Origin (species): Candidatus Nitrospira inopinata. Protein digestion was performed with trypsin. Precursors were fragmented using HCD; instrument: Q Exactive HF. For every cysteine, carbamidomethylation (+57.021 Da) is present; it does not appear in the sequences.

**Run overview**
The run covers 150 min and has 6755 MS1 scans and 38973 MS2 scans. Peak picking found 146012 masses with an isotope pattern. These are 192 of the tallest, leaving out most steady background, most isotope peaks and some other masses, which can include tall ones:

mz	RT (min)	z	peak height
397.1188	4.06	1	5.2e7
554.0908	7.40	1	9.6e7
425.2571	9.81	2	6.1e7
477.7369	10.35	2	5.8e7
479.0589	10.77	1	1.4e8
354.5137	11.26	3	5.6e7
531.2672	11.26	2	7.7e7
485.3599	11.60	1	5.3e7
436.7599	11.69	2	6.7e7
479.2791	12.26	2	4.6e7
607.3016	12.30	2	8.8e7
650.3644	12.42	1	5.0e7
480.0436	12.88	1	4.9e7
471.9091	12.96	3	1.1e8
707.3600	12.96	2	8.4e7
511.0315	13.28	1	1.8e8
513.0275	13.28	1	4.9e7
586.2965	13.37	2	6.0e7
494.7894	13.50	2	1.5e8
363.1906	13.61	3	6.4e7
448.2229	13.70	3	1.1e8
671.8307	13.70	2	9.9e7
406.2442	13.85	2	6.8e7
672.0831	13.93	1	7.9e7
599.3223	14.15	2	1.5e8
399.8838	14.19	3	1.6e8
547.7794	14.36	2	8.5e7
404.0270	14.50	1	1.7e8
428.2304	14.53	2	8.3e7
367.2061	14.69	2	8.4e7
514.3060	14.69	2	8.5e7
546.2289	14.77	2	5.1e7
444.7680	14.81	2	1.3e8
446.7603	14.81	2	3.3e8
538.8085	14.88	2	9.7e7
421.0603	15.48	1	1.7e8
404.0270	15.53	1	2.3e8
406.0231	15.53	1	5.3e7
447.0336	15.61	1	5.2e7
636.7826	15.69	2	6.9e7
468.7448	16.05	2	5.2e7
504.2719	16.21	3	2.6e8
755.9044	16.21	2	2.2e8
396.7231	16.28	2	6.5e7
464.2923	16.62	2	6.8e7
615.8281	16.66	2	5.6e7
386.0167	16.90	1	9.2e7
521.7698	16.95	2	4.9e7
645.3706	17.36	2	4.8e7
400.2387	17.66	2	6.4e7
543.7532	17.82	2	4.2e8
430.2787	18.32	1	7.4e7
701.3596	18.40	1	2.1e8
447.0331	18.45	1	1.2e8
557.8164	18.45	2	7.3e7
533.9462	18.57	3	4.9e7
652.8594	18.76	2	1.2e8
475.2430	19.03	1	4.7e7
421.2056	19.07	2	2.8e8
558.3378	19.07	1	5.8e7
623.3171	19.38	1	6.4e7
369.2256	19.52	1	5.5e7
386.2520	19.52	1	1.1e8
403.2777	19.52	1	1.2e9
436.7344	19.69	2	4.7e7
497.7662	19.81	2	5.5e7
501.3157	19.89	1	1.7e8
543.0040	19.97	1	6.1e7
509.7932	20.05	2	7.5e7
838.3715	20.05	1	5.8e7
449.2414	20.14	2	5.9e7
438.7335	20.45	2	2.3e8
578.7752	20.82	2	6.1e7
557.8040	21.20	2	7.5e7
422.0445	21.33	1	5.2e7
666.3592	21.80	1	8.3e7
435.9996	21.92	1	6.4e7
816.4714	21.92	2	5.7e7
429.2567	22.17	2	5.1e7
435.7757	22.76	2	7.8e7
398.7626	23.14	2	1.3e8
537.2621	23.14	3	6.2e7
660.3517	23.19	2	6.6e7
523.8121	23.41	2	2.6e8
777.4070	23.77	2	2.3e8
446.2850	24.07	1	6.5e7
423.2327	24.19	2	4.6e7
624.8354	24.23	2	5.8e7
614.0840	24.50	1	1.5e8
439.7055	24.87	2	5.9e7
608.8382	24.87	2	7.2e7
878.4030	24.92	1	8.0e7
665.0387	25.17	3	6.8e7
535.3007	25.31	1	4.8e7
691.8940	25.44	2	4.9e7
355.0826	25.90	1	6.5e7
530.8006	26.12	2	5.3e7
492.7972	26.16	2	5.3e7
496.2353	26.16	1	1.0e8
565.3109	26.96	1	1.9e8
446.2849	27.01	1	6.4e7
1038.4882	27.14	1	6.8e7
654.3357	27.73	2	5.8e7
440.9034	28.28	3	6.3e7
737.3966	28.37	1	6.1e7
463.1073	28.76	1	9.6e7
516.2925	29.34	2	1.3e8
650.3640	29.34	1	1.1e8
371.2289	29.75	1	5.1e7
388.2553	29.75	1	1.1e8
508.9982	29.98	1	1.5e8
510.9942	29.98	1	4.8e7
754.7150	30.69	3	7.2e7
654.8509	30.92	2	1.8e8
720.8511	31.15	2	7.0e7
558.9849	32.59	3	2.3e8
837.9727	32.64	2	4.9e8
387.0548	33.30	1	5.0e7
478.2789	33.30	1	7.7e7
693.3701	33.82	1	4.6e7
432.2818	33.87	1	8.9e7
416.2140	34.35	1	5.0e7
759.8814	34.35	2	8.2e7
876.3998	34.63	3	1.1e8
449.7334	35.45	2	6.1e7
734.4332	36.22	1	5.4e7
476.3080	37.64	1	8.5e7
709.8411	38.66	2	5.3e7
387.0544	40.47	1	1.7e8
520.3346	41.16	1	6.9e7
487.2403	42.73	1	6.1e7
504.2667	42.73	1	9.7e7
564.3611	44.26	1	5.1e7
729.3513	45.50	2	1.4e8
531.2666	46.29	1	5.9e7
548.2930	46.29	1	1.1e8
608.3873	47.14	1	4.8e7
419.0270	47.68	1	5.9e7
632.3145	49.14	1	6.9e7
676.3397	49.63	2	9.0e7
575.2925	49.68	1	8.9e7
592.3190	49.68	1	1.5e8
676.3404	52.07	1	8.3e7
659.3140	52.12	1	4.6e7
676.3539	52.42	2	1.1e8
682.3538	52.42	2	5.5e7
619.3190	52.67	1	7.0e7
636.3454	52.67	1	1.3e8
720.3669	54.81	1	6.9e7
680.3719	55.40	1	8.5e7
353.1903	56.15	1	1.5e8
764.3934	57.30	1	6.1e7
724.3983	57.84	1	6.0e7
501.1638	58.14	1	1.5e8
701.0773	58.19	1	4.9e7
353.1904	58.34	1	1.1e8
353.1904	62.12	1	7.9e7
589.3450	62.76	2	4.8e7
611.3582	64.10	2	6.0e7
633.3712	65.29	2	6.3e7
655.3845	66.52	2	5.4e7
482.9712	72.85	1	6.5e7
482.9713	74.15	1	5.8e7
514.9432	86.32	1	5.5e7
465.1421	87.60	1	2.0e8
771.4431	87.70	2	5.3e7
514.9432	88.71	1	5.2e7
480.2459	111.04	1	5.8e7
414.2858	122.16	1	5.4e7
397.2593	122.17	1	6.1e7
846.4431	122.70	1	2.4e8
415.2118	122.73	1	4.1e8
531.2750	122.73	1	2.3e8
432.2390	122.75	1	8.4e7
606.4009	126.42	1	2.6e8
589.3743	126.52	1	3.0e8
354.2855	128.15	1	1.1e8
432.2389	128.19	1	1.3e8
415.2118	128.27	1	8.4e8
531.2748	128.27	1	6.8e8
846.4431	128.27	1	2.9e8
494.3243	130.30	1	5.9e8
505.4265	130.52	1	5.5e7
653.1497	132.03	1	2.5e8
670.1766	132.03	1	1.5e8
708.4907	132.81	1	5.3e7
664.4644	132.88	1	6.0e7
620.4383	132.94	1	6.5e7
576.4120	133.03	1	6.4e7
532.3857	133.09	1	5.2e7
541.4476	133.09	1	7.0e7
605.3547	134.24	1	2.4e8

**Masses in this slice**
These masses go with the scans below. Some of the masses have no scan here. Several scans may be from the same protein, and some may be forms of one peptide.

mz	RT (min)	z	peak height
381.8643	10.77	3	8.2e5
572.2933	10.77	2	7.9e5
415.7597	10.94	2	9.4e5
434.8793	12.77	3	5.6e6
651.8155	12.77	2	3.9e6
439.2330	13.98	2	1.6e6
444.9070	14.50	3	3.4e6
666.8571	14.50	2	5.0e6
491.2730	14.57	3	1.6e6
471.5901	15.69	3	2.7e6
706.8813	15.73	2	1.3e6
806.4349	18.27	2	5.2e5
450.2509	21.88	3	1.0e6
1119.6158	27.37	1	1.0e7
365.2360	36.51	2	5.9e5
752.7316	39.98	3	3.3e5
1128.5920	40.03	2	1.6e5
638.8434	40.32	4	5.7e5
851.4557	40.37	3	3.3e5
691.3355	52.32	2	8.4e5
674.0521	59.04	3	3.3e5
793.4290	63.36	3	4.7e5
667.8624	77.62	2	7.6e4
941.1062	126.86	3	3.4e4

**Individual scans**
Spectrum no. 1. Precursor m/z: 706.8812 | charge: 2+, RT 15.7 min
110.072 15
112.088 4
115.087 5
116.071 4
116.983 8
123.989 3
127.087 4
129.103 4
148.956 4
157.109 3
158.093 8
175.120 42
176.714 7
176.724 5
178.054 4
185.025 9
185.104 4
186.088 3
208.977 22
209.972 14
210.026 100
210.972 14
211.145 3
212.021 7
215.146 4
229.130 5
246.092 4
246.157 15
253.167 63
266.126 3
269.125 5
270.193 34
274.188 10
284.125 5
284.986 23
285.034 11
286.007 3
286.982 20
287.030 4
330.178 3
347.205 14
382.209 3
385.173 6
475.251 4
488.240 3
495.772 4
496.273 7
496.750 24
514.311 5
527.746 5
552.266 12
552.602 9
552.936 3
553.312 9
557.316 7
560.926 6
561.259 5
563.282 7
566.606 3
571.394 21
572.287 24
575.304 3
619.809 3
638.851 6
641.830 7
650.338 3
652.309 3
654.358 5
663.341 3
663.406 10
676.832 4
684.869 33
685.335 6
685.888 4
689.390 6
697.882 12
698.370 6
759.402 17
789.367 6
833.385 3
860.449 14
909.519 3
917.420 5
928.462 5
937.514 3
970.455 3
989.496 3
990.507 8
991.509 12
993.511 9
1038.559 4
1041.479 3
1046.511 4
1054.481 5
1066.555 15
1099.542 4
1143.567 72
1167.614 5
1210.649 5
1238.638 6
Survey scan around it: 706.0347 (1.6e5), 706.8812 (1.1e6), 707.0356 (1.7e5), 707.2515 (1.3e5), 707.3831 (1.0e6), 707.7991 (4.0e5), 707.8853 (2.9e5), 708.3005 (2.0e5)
Likeliest peptide: LRPGETPSVETAR
Chance of being right: 0.99
Protein: DNA-directed RNA polymerase subunit beta (rpoB, A0A0S4KTQ2, Candidatus Nitrospira)
Fragment matches:
- 175.120: y1
- 246.157: y2
- 347.205: y3
- 759.402: y7
- 860.449: y8
- 989.496: y9
- 1046.511: y10
- 1143.567: y11
- 572.287: y11^2+
- 650.338: y12^2+
- 270.193: b2
- 553.312: b5
- 654.358: b6
- 937.514: b9
- 1066.555: b10
- 1167.614: b11
- 1238.638: b12
- 157.109: y1-H2O
- 158.093: y1-NH3
- 229.130: y2-NH3
- 330.178: y3-NH3
- 563.282: y11-H2O^2+
- 641.830: y12-NH3^2+
- 253.167: b2-NH3
- 909.519: a9
- 1038.559: a10
- 1210.649: a12
- 697.882: parent-H2O^2+
- 698.370: parent-NH3^2+
- 284.125: int. PGE
- 385.173: int. PGET
- 112.088: immonium R-NH3

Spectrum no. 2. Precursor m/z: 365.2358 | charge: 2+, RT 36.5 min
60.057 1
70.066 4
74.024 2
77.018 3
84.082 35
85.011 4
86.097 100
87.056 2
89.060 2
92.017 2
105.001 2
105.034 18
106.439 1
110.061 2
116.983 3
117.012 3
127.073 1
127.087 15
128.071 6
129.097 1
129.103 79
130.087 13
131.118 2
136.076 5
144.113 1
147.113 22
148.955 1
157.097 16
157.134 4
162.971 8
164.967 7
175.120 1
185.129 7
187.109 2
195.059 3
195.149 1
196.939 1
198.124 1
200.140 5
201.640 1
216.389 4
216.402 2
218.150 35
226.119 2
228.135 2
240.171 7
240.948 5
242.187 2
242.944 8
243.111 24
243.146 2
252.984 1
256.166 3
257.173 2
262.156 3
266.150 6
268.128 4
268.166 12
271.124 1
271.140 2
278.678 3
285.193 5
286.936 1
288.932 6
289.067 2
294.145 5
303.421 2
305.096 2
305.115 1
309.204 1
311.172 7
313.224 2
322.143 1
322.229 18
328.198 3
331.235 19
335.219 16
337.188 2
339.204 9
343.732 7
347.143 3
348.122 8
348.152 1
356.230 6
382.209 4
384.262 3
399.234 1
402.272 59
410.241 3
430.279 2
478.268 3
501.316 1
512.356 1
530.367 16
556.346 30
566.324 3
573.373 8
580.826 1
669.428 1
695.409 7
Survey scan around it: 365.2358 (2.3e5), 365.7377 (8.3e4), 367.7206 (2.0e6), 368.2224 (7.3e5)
Likeliest peptide: [+43.0058]-LKAAGVK
Chance of being right: 0.80
Next best: something else (0.20)
Protein: DNA-directed RNA polymerase subunit beta (rpoB, A0A0S4KTQ2, Candidatus Nitrospira), if the peptide is right
Fragment matches:
- 147.113: y1
- 573.373: y6
- 157.097: b1
- 285.193: b2
- 356.230: b3
- 130.087: y1-NH3
- 556.346: y6-NH3
- 278.678: y6-NH3^2+
- 268.166: b2-NH3
- 339.204: b3-NH3
- 410.241: b4-NH3
- 129.103: a1
- 228.135: int. AGV
- 328.198: int. KAAG
- 84.082: immonium K-NH3
- 86.097: immonium L/I

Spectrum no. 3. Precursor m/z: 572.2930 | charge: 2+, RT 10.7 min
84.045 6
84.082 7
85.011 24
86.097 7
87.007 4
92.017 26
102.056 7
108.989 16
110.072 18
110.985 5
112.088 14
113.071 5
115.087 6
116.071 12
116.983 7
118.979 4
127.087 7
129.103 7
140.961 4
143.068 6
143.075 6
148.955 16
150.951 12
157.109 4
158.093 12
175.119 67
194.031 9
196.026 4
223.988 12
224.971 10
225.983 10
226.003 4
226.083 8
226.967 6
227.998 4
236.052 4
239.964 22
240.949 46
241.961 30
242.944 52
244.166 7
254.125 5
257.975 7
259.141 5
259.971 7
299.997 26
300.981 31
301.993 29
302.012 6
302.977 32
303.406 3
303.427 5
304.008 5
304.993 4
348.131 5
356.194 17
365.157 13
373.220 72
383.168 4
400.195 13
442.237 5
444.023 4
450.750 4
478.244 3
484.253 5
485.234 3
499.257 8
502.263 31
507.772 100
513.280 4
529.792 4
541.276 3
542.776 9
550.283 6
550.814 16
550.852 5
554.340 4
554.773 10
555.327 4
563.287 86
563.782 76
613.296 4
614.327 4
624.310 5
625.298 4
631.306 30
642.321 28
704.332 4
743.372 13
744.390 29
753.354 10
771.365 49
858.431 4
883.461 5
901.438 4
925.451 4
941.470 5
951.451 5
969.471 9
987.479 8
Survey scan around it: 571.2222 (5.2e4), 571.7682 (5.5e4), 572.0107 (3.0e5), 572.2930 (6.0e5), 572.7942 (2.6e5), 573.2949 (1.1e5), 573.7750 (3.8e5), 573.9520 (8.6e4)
Likeliest peptide: ENRIEEPTR
Chance of being right: 0.99
Protein: Putative general secretion pathway protein D (NITINOP_0218, A0A0S4KPV9, Candidatus Nitrospira)
Fragment matches:
- 175.119: y1
- 373.220: y3
- 502.263: y4
- 631.306: y5
- 744.390: y6
- 450.750: y7^2+
- 507.772: y8^2+
- 400.195: b3
- 513.280: b4
- 642.321: b5
- 771.365: b6
- 969.471: b8
- 485.234: b8^2+
- 157.109: y1-H2O
- 158.093: y1-NH3
- 259.141: y2-NH3
- 356.194: y3-NH3
- 484.253: y4-H2O
- 613.296: y5-H2O
- 883.461: y7-NH3
- 442.237: y7-NH3^2+
- 499.257: y8-NH3^2+
- 226.083: b2-H2O
- 383.168: b3-NH3
- 624.310: b5-H2O
- 625.298: b5-NH3
- 753.354: b6-H2O
- 951.451: b8-H2O
- 102.056: a1
- 614.327: a5
- 743.372: a6
- 941.470: a8
- 563.287: parent-H2O^2+
- 563.782: parent-NH3^2+
- 84.045: immonium E-H2O
- 86.097: immonium L/I
- 112.088: immonium R-NH3

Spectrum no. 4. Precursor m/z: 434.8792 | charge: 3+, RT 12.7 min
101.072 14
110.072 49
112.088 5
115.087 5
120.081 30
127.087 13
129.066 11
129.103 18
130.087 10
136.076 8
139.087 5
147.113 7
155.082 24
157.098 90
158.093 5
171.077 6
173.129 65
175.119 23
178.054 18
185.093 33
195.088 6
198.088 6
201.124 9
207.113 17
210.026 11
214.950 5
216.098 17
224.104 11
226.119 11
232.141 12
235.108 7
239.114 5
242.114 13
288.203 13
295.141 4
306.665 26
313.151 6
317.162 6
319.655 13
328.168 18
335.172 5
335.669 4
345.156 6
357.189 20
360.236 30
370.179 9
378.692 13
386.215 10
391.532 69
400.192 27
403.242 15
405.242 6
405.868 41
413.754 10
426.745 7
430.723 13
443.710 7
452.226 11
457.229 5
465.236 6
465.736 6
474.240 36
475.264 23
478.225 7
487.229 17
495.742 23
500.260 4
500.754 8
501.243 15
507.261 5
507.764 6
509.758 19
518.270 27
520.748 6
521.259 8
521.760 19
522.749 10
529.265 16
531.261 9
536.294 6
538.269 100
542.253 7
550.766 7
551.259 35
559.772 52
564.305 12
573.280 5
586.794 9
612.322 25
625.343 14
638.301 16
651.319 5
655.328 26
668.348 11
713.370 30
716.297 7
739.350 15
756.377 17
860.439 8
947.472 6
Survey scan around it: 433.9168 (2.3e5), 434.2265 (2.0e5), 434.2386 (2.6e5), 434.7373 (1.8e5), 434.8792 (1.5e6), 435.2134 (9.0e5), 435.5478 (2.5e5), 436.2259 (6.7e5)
Likeliest peptide: SPGASFTHDK[+43.0058]GR
Chance of being right: 0.85
Next best: something else (0.15)
Protein: DNA-directed RNA polymerase subunit beta (rpoB, A0A0S4KTQ2, Candidatus Nitrospira)
Fragment matches:
- 175.119: y1
- 232.141: y2
- 403.242: y3
- 518.270: y4
- 655.328: y5
- 328.168: y5^2+
- 756.377: y6
- 378.692: y6^2+
- 452.226: y7^2+
- 495.742: y8^2+
- 531.261: y9^2+
- 559.772: y10^2+
- 405.868: y11^3+
- 185.093: b2
- 242.114: b3
- 313.151: b4
- 158.093: y1-NH3
- 386.215: y3-NH3
- 500.260: y4-H2O
- 501.243: y4-NH3
- 638.301: y5-NH3
- 319.655: y5-NH3^2+
- 739.350: y6-NH3
- 370.179: y6-NH3^2+
- 443.710: y7-NH3^2+
- 487.229: y8-NH3^2+
- 522.749: y9-NH3^2+
- 550.766: y10-H2O^2+
- 551.259: y10-NH3^2+
- 224.104: b3-H2O
- 295.141: b4-H2O
- 157.098: a2
- 198.088: int. GAS-H2O
- 216.098: int. GAS
- 226.119: int. PGA
- 110.072: immonium H
- 112.088: immonium R-NH3
- 120.081: immonium F

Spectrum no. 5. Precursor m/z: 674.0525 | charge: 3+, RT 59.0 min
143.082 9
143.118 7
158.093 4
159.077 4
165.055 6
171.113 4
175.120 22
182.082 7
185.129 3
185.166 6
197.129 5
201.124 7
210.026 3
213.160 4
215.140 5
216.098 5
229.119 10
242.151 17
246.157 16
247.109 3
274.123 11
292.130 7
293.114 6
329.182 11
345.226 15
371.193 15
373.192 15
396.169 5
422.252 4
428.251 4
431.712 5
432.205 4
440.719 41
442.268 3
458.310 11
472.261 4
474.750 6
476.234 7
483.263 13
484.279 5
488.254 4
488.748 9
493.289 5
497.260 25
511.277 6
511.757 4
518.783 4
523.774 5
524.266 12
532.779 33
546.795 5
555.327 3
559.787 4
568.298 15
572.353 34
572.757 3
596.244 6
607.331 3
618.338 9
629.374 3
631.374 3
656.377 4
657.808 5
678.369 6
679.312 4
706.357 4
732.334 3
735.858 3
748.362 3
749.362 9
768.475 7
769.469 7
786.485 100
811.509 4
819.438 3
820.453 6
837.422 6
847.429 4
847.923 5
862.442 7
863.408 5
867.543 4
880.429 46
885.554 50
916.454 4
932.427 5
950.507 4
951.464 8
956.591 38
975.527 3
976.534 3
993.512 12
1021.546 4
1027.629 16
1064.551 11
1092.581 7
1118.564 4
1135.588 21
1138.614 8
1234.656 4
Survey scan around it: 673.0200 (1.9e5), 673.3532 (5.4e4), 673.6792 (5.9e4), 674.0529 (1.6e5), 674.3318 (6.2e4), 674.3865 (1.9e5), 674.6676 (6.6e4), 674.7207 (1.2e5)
Likeliest peptide: LK[+43.0058]HANASDLAAVLTNLVAR
Chance of being right: 0.75
Next best: [+43.0058]-LKHANASDLAAVLTNLVAR (0.15)
These differ only in where the modification sits.
Protein: Putative general secretion pathway protein D (NITINOP_0218, A0A0S4KPV9, Candidatus Nitrospira)
Fragment matches, assuming the first:
- 175.120: y1
- 246.157: y2
- 345.226: y3
- 458.310: y4
- 572.353: y5
- 786.485: y7
- 885.554: y8
- 956.591: y9
- 1027.629: y10
- 422.252: b3
- 493.289: b4
- 607.331: b5
- 678.369: b6
- 880.429: b8
- 440.719: b8^2+
- 993.512: b9
- 497.260: b9^2+
- 1064.551: b10
- 532.779: b10^2+
- 1135.588: b11
- 568.298: b11^2+
- 1234.656: b12
- 158.093: y1-NH3
- 555.327: y5-NH3
- 656.377: y6-NH3
- 768.475: y7-H2O
- 867.543: y8-H2O
- 863.408: b8-NH3
- 431.712: b8-H2O^2+
- 432.205: b8-NH3^2+
- 488.254: b9-H2O^2+
- 488.748: b9-NH3^2+
- 523.774: b10-H2O^2+
- 524.266: b10-NH3^2+
- 1118.564: b11-NH3
- 559.787: b11-NH3^2+
- 143.082: int. AA
- 143.118: int. AV-CO
- 159.077: int. AS
- 171.113: int. AV
- 185.129: int. LA
- 185.166: int. VL-CO
- 197.129: int. LT-H2O
- 201.124: int. DL-CO
- 213.160: int. VL
- 215.140: int. LT
- 216.098: int. TN
- 229.119: int. DL
- 242.151: int. AAV
- 329.182: int. LTN
- 371.193: int. DLAA
- 428.251: int. VLTN
- 442.268: int. LTNL

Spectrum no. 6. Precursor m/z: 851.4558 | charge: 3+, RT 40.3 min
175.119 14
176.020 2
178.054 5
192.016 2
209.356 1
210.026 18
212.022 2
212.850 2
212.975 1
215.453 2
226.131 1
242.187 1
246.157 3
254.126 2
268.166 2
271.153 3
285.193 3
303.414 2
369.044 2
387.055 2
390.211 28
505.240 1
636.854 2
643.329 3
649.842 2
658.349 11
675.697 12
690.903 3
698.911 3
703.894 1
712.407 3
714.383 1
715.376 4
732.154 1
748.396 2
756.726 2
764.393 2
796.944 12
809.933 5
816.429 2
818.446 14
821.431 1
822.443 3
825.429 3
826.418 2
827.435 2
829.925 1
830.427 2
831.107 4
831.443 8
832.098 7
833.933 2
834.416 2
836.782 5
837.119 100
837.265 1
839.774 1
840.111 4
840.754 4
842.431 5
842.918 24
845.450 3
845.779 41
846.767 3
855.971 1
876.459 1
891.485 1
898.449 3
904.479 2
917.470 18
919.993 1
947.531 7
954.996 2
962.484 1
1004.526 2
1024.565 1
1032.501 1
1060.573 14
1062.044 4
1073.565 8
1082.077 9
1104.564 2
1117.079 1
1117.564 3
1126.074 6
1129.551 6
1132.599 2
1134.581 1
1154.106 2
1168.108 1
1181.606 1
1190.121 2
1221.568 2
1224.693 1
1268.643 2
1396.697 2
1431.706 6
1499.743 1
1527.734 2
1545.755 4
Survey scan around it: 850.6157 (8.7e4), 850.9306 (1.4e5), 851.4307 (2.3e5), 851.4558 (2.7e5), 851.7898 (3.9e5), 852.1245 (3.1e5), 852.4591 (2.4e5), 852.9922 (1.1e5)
Likeliest peptide: LK[+43.0058]QDVLERLERPDTTPLDSQR
Chance of being right: 0.60
Next best: [+43.0058]-LKQDVLERLERPDTTPLDSQR (0.30); something else (0.10)
These differ only in where the modification sits.
Protein: Putative general secretion pathway protein D (NITINOP_0218, A0A0S4KPV9, Candidatus Nitrospira)
Fragment matches, assuming the first:
- 175.119: y1
- 390.211: y3
- 505.240: y4
- 715.376: y6
- 816.429: y7
- 917.470: y8
- 1032.501: y9
- 1129.551: y10
- 643.329: y11^2+
- 764.393: y13^2+
- 1134.581: y19^2+
- 756.726: y19^3+
- 285.193: b2
- 712.407: b11^2+
- 818.446: b13^2+
- 1024.565: b17^2+
- 1082.077: b18^2+
- 1396.697: y12-H2O
- 833.933: y14-NH3^2+
- 898.449: y15-NH3^2+
- 954.996: y16-NH3^2+
- 1004.526: y17-NH3^2+
- 1062.044: y18-NH3^2+
- 1126.074: y19-NH3^2+
- 268.166: b2-NH3
- 703.894: b11-NH3^2+
- 809.933: b13-NH3^2+
- 1073.565: b18-NH3^2+
- 1117.079: b19-NH3^2+
- 845.450: parent-H2O^3+
- 845.779: parent-NH3^3+

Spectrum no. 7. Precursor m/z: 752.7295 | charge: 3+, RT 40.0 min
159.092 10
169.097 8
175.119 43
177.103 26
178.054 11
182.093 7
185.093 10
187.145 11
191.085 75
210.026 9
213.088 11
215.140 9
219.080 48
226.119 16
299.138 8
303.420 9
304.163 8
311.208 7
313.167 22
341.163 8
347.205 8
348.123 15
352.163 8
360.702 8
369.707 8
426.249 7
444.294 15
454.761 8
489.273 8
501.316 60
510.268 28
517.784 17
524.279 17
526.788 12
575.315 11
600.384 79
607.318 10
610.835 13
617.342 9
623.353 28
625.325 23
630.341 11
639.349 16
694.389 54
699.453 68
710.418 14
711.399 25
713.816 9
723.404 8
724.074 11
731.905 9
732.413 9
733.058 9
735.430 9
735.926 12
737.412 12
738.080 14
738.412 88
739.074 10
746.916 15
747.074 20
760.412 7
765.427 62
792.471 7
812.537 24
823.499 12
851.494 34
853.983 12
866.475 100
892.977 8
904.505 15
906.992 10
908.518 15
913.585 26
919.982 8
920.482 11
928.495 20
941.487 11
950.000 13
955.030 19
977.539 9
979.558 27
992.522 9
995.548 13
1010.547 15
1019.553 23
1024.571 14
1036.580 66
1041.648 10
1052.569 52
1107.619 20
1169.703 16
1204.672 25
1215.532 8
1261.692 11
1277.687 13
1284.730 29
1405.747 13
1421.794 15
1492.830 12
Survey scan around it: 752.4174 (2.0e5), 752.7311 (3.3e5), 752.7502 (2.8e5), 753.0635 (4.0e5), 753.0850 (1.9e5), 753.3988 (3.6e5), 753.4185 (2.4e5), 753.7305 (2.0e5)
Likeliest peptide: SMETTTIAHDQQTLVVGGLVR
Chance of being right: 0.99
Protein: Putative general secretion pathway protein D (NITINOP_0218, A0A0S4KPV9, Candidatus Nitrospira)
Fragment matches:
- 175.119: y1
- 444.294: y4
- 501.316: y5
- 600.384: y6
- 699.453: y7
- 812.537: y8
- 913.585: y9
- 1041.648: y10
- 1169.703: y11
- 1284.730: y12
- 1421.794: y13
- 711.399: y13^2+
- 1492.830: y14
- 746.916: y14^2+
- 853.983: y16^2+
- 904.505: y17^2+
- 955.030: y18^2+
- 1019.553: y19^2+
- 219.080: b2
- 348.123: b3
- 1215.532: b11
- 1010.547: y19-H2O^2+
- 713.816: b13-H2O^2+
- 191.085: a2

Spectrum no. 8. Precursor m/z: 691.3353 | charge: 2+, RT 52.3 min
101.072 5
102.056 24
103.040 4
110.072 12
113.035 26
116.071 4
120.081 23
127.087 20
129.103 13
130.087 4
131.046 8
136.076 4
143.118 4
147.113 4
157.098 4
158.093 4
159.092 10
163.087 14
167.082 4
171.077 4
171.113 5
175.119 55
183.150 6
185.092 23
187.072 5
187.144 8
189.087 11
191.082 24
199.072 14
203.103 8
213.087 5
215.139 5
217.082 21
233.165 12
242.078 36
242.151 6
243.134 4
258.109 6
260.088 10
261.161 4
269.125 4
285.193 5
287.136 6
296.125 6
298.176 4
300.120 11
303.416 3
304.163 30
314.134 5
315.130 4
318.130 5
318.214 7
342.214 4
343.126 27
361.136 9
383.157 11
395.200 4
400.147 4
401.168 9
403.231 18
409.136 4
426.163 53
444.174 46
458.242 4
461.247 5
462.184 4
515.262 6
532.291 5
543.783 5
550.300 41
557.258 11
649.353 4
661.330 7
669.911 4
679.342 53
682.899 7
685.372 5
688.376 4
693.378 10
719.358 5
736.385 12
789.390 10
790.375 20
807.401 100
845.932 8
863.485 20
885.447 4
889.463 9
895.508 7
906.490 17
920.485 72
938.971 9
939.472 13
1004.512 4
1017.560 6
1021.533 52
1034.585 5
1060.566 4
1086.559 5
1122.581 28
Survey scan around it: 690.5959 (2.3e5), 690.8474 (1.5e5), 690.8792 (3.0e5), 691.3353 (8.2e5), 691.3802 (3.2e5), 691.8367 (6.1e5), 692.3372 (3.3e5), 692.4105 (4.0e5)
Likeliest peptide: [+43.0058]-SETTLQEFVER
Chance of being right: 0.90
Protein: DNA-directed RNA polymerase subunit beta (rpoB, A0A0S4KTQ2, Candidatus Nitrospira)
Fragment matches:
- 175.119: y1
- 304.163: y2
- 403.231: y3
- 550.300: y4
- 679.342: y5
- 807.401: y6
- 920.485: y7
- 1021.533: y8
- 1122.581: y9
- 131.046: b1
- 260.088: b2
- 361.136: b3
- 462.184: b4
- 158.093: y1-NH3
- 287.136: y2-NH3
- 532.291: y4-H2O
- 661.330: y5-H2O
- 789.390: y6-H2O
- 790.375: y6-NH3
- 395.200: y6-H2O^2+
- 1004.512: y8-NH3
- 242.078: b2-H2O
- 343.126: b3-H2O
- 444.174: b4-H2O
- 557.258: b5-H2O
- 185.092: int. TT-H2O
- 187.144: int. TL-CO
- 203.103: int. TT
- 215.139: int. TL
- 242.151: int. LQ
- 258.109: int. QE
- 101.072: immonium Q
- 102.056: immonium E
- 120.081: immonium F

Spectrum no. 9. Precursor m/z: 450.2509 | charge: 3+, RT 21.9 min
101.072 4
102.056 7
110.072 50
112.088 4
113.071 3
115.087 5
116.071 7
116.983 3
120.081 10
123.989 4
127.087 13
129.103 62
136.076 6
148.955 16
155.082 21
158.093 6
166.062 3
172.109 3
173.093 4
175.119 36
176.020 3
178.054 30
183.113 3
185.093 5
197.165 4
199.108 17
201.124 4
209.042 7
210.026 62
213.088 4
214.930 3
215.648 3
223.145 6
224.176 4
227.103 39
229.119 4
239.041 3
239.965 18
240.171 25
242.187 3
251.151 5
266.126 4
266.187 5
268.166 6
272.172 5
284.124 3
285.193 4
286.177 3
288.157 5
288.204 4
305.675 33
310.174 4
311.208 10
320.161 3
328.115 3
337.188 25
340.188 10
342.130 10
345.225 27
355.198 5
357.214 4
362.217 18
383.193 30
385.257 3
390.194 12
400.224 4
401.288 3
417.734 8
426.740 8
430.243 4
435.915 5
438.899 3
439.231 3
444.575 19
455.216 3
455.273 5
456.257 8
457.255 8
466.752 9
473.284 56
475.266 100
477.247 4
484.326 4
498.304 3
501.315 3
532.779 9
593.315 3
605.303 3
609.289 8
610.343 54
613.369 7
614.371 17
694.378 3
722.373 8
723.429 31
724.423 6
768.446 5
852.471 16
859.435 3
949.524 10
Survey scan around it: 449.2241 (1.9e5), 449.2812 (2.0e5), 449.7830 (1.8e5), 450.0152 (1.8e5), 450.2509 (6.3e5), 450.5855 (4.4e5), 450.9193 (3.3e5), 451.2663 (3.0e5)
Likeliest peptide: K[+43.0058]LDPEIHQGLR
Chance of being right: 0.65
Next best: [+43.0058]-KLDPEIHQGLR (0.20); something else (0.15)
These differ only in where the modification sits.
Protein: DNA-directed RNA polymerase subunit beta (rpoB, A0A0S4KTQ2, Candidatus Nitrospira)
Fragment matches, assuming the first:
- 175.119: y1
- 288.204: y2
- 345.225: y3
- 473.284: y4
- 610.343: y5
- 305.675: y5^2+
- 723.429: y6
- 362.217: y6^2+
- 852.471: y7
- 426.740: y7^2+
- 949.524: y8
- 475.266: y8^2+
- 532.779: y9^2+
- 285.193: b2
- 400.224: b3
- 158.093: y1-NH3
- 455.273: y4-H2O
- 456.257: y4-NH3
- 593.315: y5-NH3
- 417.734: y7-H2O^2+
- 466.752: y8-NH3^2+
- 268.166: b2-NH3
- 383.193: b3-NH3
- 609.289: b5-NH3
- 722.373: b6-NH3
- 859.435: b7-NH3
- 444.575: parent-NH3^3+
- 185.093: int. DP-CO
- 199.108: int. PE-CO
- 201.124: int. LD-CO
- 213.088: int. DP
- 227.103: int. PE
- 229.119: int. LD
- 251.151: int. IH
- 266.126: int. HQ
- 340.188: int. PEI
- 342.130: int. DPE
- 455.216: int. LDPE
- 477.247: int. PEIH
- 605.303: int. PEIHQ
- 101.072: immonium Q
- 102.056: immonium E
- 110.072: immonium H
- 112.088: immonium R-NH3

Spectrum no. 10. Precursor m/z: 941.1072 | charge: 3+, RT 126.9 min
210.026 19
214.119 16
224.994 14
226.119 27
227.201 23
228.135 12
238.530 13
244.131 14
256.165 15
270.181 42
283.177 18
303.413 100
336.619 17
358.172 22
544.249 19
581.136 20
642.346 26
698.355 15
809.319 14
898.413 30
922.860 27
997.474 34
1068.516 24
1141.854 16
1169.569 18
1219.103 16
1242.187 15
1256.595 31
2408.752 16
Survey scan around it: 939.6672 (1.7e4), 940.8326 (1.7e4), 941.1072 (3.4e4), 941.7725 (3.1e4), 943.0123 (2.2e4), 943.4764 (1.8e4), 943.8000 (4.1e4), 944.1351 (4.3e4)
Likeliest peptide: unknown

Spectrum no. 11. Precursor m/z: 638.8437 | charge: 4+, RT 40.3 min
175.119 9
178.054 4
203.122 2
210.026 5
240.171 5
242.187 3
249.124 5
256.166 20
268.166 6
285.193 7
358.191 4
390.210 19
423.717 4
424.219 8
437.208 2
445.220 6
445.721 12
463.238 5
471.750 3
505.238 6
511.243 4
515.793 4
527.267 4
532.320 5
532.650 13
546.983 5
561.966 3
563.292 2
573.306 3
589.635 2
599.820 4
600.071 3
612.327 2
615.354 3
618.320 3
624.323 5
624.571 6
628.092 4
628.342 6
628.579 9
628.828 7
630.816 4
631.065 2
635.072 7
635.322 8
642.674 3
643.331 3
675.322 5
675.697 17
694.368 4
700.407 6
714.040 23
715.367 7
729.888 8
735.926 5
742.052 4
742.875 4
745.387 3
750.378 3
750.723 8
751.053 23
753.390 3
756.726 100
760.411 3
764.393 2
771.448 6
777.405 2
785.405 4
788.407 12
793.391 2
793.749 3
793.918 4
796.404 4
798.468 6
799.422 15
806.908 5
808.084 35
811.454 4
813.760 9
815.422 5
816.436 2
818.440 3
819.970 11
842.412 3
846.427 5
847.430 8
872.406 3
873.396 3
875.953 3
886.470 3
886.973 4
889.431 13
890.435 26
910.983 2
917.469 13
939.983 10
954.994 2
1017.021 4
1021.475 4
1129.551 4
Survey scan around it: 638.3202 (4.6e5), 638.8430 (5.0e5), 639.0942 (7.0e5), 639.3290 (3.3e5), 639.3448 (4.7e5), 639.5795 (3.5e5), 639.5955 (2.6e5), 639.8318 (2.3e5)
Likeliest peptide: LK[+43.0058]QDVLERLERPDTTPLDSQR
Chance of being right: 0.55
Next best: [+43.0058]-LKQDVLERLERPDTTPLDSQR (0.30); something else (0.15)
These differ only in where the modification sits.
Protein: Putative general secretion pathway protein D (NITINOP_0218, A0A0S4KPV9, Candidatus Nitrospira)
Fragment matches, assuming the first:
- 175.119: y1
- 390.210: y3
- 505.238: y4
- 618.320: y5
- 358.191: y6^2+
- 917.469: y8
- 1129.551: y10
- 643.331: y11^2+
- 764.393: y13^2+
- 561.966: y14^3+
- 642.674: y16^3+
- 675.697: y17^3+
- 714.040: y18^3+
- 756.726: y19^3+
- 813.760: y20^3+
- 285.193: b2
- 818.440: b13^2+
- 750.723: b19^3+
- 954.994: y16-NH3^2+
- 268.166: b2-NH3
- 910.983: b15-NH3^2+

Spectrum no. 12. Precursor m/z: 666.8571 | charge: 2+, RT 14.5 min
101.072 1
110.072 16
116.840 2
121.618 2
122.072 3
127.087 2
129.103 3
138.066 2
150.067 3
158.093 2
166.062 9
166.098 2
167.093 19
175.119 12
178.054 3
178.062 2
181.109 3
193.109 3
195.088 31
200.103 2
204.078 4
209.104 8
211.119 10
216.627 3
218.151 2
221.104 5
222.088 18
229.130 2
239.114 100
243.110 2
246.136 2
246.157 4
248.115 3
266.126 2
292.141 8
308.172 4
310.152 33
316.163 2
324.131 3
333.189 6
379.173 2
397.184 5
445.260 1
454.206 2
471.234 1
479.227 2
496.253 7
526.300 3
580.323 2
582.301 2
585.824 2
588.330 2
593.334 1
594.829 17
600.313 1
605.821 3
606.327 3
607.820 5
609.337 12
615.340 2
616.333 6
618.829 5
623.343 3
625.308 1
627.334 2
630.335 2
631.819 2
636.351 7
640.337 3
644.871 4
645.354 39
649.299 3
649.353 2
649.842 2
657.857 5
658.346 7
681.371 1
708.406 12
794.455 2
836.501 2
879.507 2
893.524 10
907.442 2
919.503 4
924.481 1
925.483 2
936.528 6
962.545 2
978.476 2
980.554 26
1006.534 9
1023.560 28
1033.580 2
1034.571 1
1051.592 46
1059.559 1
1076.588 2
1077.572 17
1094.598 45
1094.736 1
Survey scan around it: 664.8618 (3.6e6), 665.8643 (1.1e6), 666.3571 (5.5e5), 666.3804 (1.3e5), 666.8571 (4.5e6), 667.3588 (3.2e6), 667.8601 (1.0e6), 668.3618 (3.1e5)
Likeliest peptide: THASGK[+43.0058]VLYSAR
Chance of being right: 0.90
Protein: DNA-directed RNA polymerase subunit beta (rpoB, A0A0S4KTQ2, Candidatus Nitrospira)
Fragment matches:
- 175.119: y1
- 246.157: y2
- 333.189: y3
- 496.253: y4
- 609.337: y5
- 708.406: y6
- 879.507: y7
- 936.528: y8
- 1023.560: y9
- 1094.598: y10
- 616.333: y11^2+
- 239.114: b2
- 310.152: b3
- 397.184: b4
- 454.206: b5
- 625.308: b6
- 158.093: y1-NH3
- 229.130: y2-NH3
- 316.163: y3-NH3
- 479.227: y4-NH3
- 919.503: y8-NH3
- 1006.534: y9-NH3
- 1076.588: y10-H2O
- 1077.572: y10-NH3
- 607.820: y11-NH3^2+
- 221.104: b2-H2O
- 292.141: b3-H2O
- 379.173: b4-H2O
- 211.119: a2
- 657.857: parent-H2O^2+
- 658.346: parent-NH3^2+
- 181.109: int. HA-CO
- 209.104: int. HA
- 110.072: immonium H

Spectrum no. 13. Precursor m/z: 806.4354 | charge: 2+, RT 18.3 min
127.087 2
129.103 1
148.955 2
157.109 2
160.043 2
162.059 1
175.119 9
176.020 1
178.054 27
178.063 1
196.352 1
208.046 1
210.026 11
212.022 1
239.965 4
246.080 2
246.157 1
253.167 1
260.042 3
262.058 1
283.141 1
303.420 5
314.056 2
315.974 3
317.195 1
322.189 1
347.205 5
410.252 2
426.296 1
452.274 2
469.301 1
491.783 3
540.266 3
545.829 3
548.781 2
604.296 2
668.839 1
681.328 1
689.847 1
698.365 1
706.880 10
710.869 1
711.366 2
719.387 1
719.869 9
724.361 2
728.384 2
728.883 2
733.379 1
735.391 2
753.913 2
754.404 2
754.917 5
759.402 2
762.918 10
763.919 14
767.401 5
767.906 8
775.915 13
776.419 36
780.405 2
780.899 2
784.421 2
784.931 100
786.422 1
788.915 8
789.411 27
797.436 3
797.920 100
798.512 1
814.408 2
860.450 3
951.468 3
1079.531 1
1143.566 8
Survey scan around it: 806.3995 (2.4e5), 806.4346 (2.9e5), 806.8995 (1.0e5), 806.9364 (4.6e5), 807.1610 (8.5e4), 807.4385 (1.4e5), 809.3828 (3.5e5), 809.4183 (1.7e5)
Against scan 1, this peptide measures about 199.11 Da heavier. Shared peaks include that scan's y1, y2, y3, y7, y8 and y11. Shifted by that mass: that scan's b2 to 469.301 (b3 here).
Likeliest peptide: [+43.0058]-RLRPGETPSVETAR
Chance of being right: 0.65
Next best: something else (0.35)
Protein: DNA-directed RNA polymerase subunit beta (rpoB, A0A0S4KTQ2, Candidatus Nitrospira), if the peptide is right
Fragment matches:
- 175.119: y1
- 246.157: y2
- 347.205: y3
- 759.402: y7
- 860.450: y8
- 1143.566: y11
- 706.880: y13^2+
- 469.301: b3
- 157.109: y1-H2O
- 698.365: y13-NH3^2+
- 452.274: b3-NH3
- 735.391: b6-NH3
- 710.869: b13-NH3^2+
- 797.436: parent-H2O^2+
- 797.920: parent-NH3^2+
- 711.366: b13-NH3^2+ 13C

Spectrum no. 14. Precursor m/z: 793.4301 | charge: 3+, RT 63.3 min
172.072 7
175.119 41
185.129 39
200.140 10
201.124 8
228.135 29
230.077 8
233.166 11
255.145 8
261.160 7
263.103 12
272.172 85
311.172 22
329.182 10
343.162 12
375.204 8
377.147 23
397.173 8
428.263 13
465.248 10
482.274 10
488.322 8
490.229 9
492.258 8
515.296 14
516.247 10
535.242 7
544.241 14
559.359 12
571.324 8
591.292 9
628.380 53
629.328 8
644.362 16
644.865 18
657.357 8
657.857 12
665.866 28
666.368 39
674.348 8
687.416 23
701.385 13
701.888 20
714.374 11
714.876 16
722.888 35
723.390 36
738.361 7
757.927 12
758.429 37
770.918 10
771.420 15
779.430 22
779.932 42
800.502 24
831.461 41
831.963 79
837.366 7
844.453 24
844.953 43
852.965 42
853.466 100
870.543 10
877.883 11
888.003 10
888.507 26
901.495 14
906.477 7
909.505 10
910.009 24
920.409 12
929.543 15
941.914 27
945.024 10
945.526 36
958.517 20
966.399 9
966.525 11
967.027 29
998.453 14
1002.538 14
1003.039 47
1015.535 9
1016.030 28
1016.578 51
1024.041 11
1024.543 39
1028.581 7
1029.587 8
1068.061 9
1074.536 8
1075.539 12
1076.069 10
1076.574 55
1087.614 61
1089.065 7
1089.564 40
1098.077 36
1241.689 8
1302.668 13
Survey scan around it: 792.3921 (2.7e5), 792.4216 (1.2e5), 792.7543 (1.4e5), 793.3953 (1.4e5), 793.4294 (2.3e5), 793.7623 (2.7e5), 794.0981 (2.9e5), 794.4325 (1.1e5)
Likeliest peptide: none found

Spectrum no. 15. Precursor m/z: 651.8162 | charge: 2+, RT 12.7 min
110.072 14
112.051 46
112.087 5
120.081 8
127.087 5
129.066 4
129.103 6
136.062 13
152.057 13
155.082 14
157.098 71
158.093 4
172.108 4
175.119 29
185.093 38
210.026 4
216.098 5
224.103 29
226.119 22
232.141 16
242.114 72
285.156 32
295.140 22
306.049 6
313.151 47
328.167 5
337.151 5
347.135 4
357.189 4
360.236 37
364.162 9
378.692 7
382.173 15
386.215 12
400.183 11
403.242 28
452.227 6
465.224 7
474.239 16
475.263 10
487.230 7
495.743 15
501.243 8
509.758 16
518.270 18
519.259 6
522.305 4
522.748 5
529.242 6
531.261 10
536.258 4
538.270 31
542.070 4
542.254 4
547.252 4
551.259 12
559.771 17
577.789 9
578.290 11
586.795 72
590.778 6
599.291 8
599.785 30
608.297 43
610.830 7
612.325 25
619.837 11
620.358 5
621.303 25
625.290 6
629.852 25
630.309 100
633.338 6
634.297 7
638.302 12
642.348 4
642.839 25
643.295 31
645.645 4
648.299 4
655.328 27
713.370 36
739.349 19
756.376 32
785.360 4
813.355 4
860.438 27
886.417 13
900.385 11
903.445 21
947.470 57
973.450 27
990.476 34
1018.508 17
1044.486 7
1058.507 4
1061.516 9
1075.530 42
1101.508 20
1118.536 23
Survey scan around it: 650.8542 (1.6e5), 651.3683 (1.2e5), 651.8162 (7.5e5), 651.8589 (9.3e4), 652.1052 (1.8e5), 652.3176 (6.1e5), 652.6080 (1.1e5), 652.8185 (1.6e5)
The same neutral mass as scan 4, at another charge and at about the same time. Recurring here: scan 4's y4, y5, y6, y6^2+, y7^2+, y8^2+, y9^2+ and y10^2+.
Likeliest peptide: SPGASFTHDK[+43.0058]GR
Chance of being right: 0.90
Protein: DNA-directed RNA polymerase subunit beta (rpoB, A0A0S4KTQ2, Candidatus Nitrospira)
Fragment matches:
- 175.119: y1
- 232.141: y2
- 403.242: y3
- 518.270: y4
- 655.328: y5
- 756.376: y6
- 378.692: y6^2+
- 903.445: y7
- 452.227: y7^2+
- 990.476: y8
- 495.743: y8^2+
- 1061.516: y9
- 531.261: y9^2+
- 1118.536: y10
- 559.771: y10^2+
- 608.297: y11^2+
- 185.093: b2
- 242.114: b3
- 313.151: b4
- 400.183: b5
- 547.252: b6
- 648.299: b7
- 785.360: b8
- 900.385: b9
- 158.093: y1-NH3
- 386.215: y3-NH3
- 501.243: y4-NH3
- 638.302: y5-NH3
- 739.349: y6-NH3
- 886.417: y7-NH3
- 973.450: y8-NH3
- 487.230: y8-NH3^2+
- 1044.486: y9-NH3
- 522.748: y9-NH3^2+
- 1101.508: y10-NH3
- 551.259: y10-NH3^2+
- 599.291: y11-H2O^2+
- 599.785: y11-NH3^2+
- 224.103: b3-H2O
- 295.140: b4-H2O
- 382.173: b5-H2O
- 529.242: b6-H2O
- 157.098: a2
- 285.156: a4
- 519.259: a6
- 643.295: parent-NH3^2+
- 127.087: int. PG-CO
- 129.066: int. GA
- 155.082: int. PG
- 216.098: int. GAS
- 226.119: int. PGA
- 110.072: immonium H
- 112.087: immonium R-NH3
- 120.081: immonium F

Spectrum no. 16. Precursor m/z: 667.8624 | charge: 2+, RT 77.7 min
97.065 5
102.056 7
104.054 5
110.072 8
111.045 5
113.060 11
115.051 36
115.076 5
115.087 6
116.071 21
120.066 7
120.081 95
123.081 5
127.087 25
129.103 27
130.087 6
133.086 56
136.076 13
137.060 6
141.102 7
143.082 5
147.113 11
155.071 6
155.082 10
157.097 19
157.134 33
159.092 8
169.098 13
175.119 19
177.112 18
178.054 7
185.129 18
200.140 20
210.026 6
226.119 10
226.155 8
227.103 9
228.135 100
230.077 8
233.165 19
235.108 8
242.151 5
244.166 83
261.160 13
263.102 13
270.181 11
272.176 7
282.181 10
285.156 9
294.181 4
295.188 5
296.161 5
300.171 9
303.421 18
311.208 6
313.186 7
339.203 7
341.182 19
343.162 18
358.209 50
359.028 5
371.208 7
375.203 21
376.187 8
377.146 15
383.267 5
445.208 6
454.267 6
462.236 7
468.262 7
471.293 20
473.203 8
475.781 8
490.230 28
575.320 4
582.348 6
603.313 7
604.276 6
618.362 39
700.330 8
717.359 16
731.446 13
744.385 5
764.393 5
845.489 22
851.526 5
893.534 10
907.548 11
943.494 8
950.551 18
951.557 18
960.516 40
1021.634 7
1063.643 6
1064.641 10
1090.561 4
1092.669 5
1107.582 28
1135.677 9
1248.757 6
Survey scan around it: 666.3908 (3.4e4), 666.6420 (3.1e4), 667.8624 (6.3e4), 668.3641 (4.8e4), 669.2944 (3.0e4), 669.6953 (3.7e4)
Likeliest peptide: [+43.0058]-ALFDNLFLNPK
Chance of being right: 0.90
Protein: DNA-directed RNA polymerase subunit beta (rpoB, A0A0S4KTQ2, Candidatus Nitrospira)
Fragment matches:
- 147.113: y1
- 244.166: y2
- 358.209: y3
- 471.293: y4
- 618.362: y5
- 731.446: y6
- 845.489: y7
- 960.516: y8
- 1107.582: y9
- 115.051: b1
- 228.135: b2
- 375.203: b3
- 490.230: b4
- 604.276: b5
- 717.359: b6
- 129.103: y1-H2O
- 130.087: y1-NH3
- 226.155: y2-H2O
- 341.182: y3-NH3
- 454.267: y4-NH3
- 943.494: y8-NH3
- 1090.561: y9-NH3
- 700.330: b6-NH3
- 200.140: a2
- 462.236: a4
- 230.077: int. DN
- 233.165: int. LF-CO
- 235.108: int. FD-CO
- 261.160: int. LF
- 263.102: int. FD
- 343.162: int. DNL
- 376.187: int. LFD
- 377.146: int. FDN
- 120.081: immonium F

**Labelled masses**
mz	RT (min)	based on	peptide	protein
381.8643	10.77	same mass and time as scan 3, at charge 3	ENRIEEPTR	Putative general secretion pathway protein D (A0A0S4KPV9)
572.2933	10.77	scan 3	ENRIEEPTR	Putative general secretion pathway protein D (A0A0S4KPV9)
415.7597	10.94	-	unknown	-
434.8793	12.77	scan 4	SPGASFTHDK[+43.0058]GR	rpoB
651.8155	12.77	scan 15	SPGASFTHDK[+43.0058]GR	rpoB
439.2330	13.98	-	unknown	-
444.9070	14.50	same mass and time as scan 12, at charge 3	THASGK[+43.0058]VLYSAR	rpoB
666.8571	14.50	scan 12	THASGK[+43.0058]VLYSAR	rpoB
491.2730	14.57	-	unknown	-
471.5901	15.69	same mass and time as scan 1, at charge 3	LRPGETPSVETAR	rpoB
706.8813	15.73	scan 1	LRPGETPSVETAR	rpoB
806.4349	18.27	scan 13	[+43.0058]-RLRPGETPSVETAR (uncertain)	rpoB, if the peptide is right
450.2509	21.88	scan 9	K[+43.0058]LDPEIHQGLR (site uncertain)	rpoB
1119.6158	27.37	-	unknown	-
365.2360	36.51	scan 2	[+43.0058]-LKAAGVK (uncertain)	rpoB, if the peptide is right
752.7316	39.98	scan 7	SMETTTIAHDQQTLVVGGLVR	Putative general secretion pathway protein D (A0A0S4KPV9)
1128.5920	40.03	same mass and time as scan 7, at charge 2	SMETTTIAHDQQTLVVGGLVR	Putative general secretion pathway protein D (A0A0S4KPV9)
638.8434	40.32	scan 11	LK[+43.0058]QDVLERLERPDTTPLDSQR (site uncertain)	Putative general secretion pathway protein D (A0A0S4KPV9)
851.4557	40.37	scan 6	LK[+43.0058]QDVLERLERPDTTPLDSQR (site uncertain)	Putative general secretion pathway protein D (A0A0S4KPV9)
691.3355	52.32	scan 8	[+43.0058]-SETTLQEFVER	rpoB
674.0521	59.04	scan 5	LK[+43.0058]HANASDLAAVLTNLVAR (site uncertain)	Putative general secretion pathway protein D (A0A0S4KPV9)
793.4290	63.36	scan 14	unknown	-
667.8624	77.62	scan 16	[+43.0058]-ALFDNLFLNPK	rpoB
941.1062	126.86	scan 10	unknown	-

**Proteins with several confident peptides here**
- Scans 1, 4, 8, 9, 12, 15 and 16: 6 peptides of DNA-directed RNA polymerase subunit beta (rpoB, A0A0S4KTQ2, Candidatus Nitrospira). These scans cover residues 2-12, 158-181, 246-256 and 377-400 of its 1318 residues. Scans 2 and 13 may belong here too.
- Scans 3, 5, 6, 7 and 11: 4 peptides of Putative general secretion pathway protein D (NITINOP_0218, A0A0S4KPV9, Candidatus Nitrospira). These scans cover residues 127-145, 389-409 and 476-505 of its 505 residues.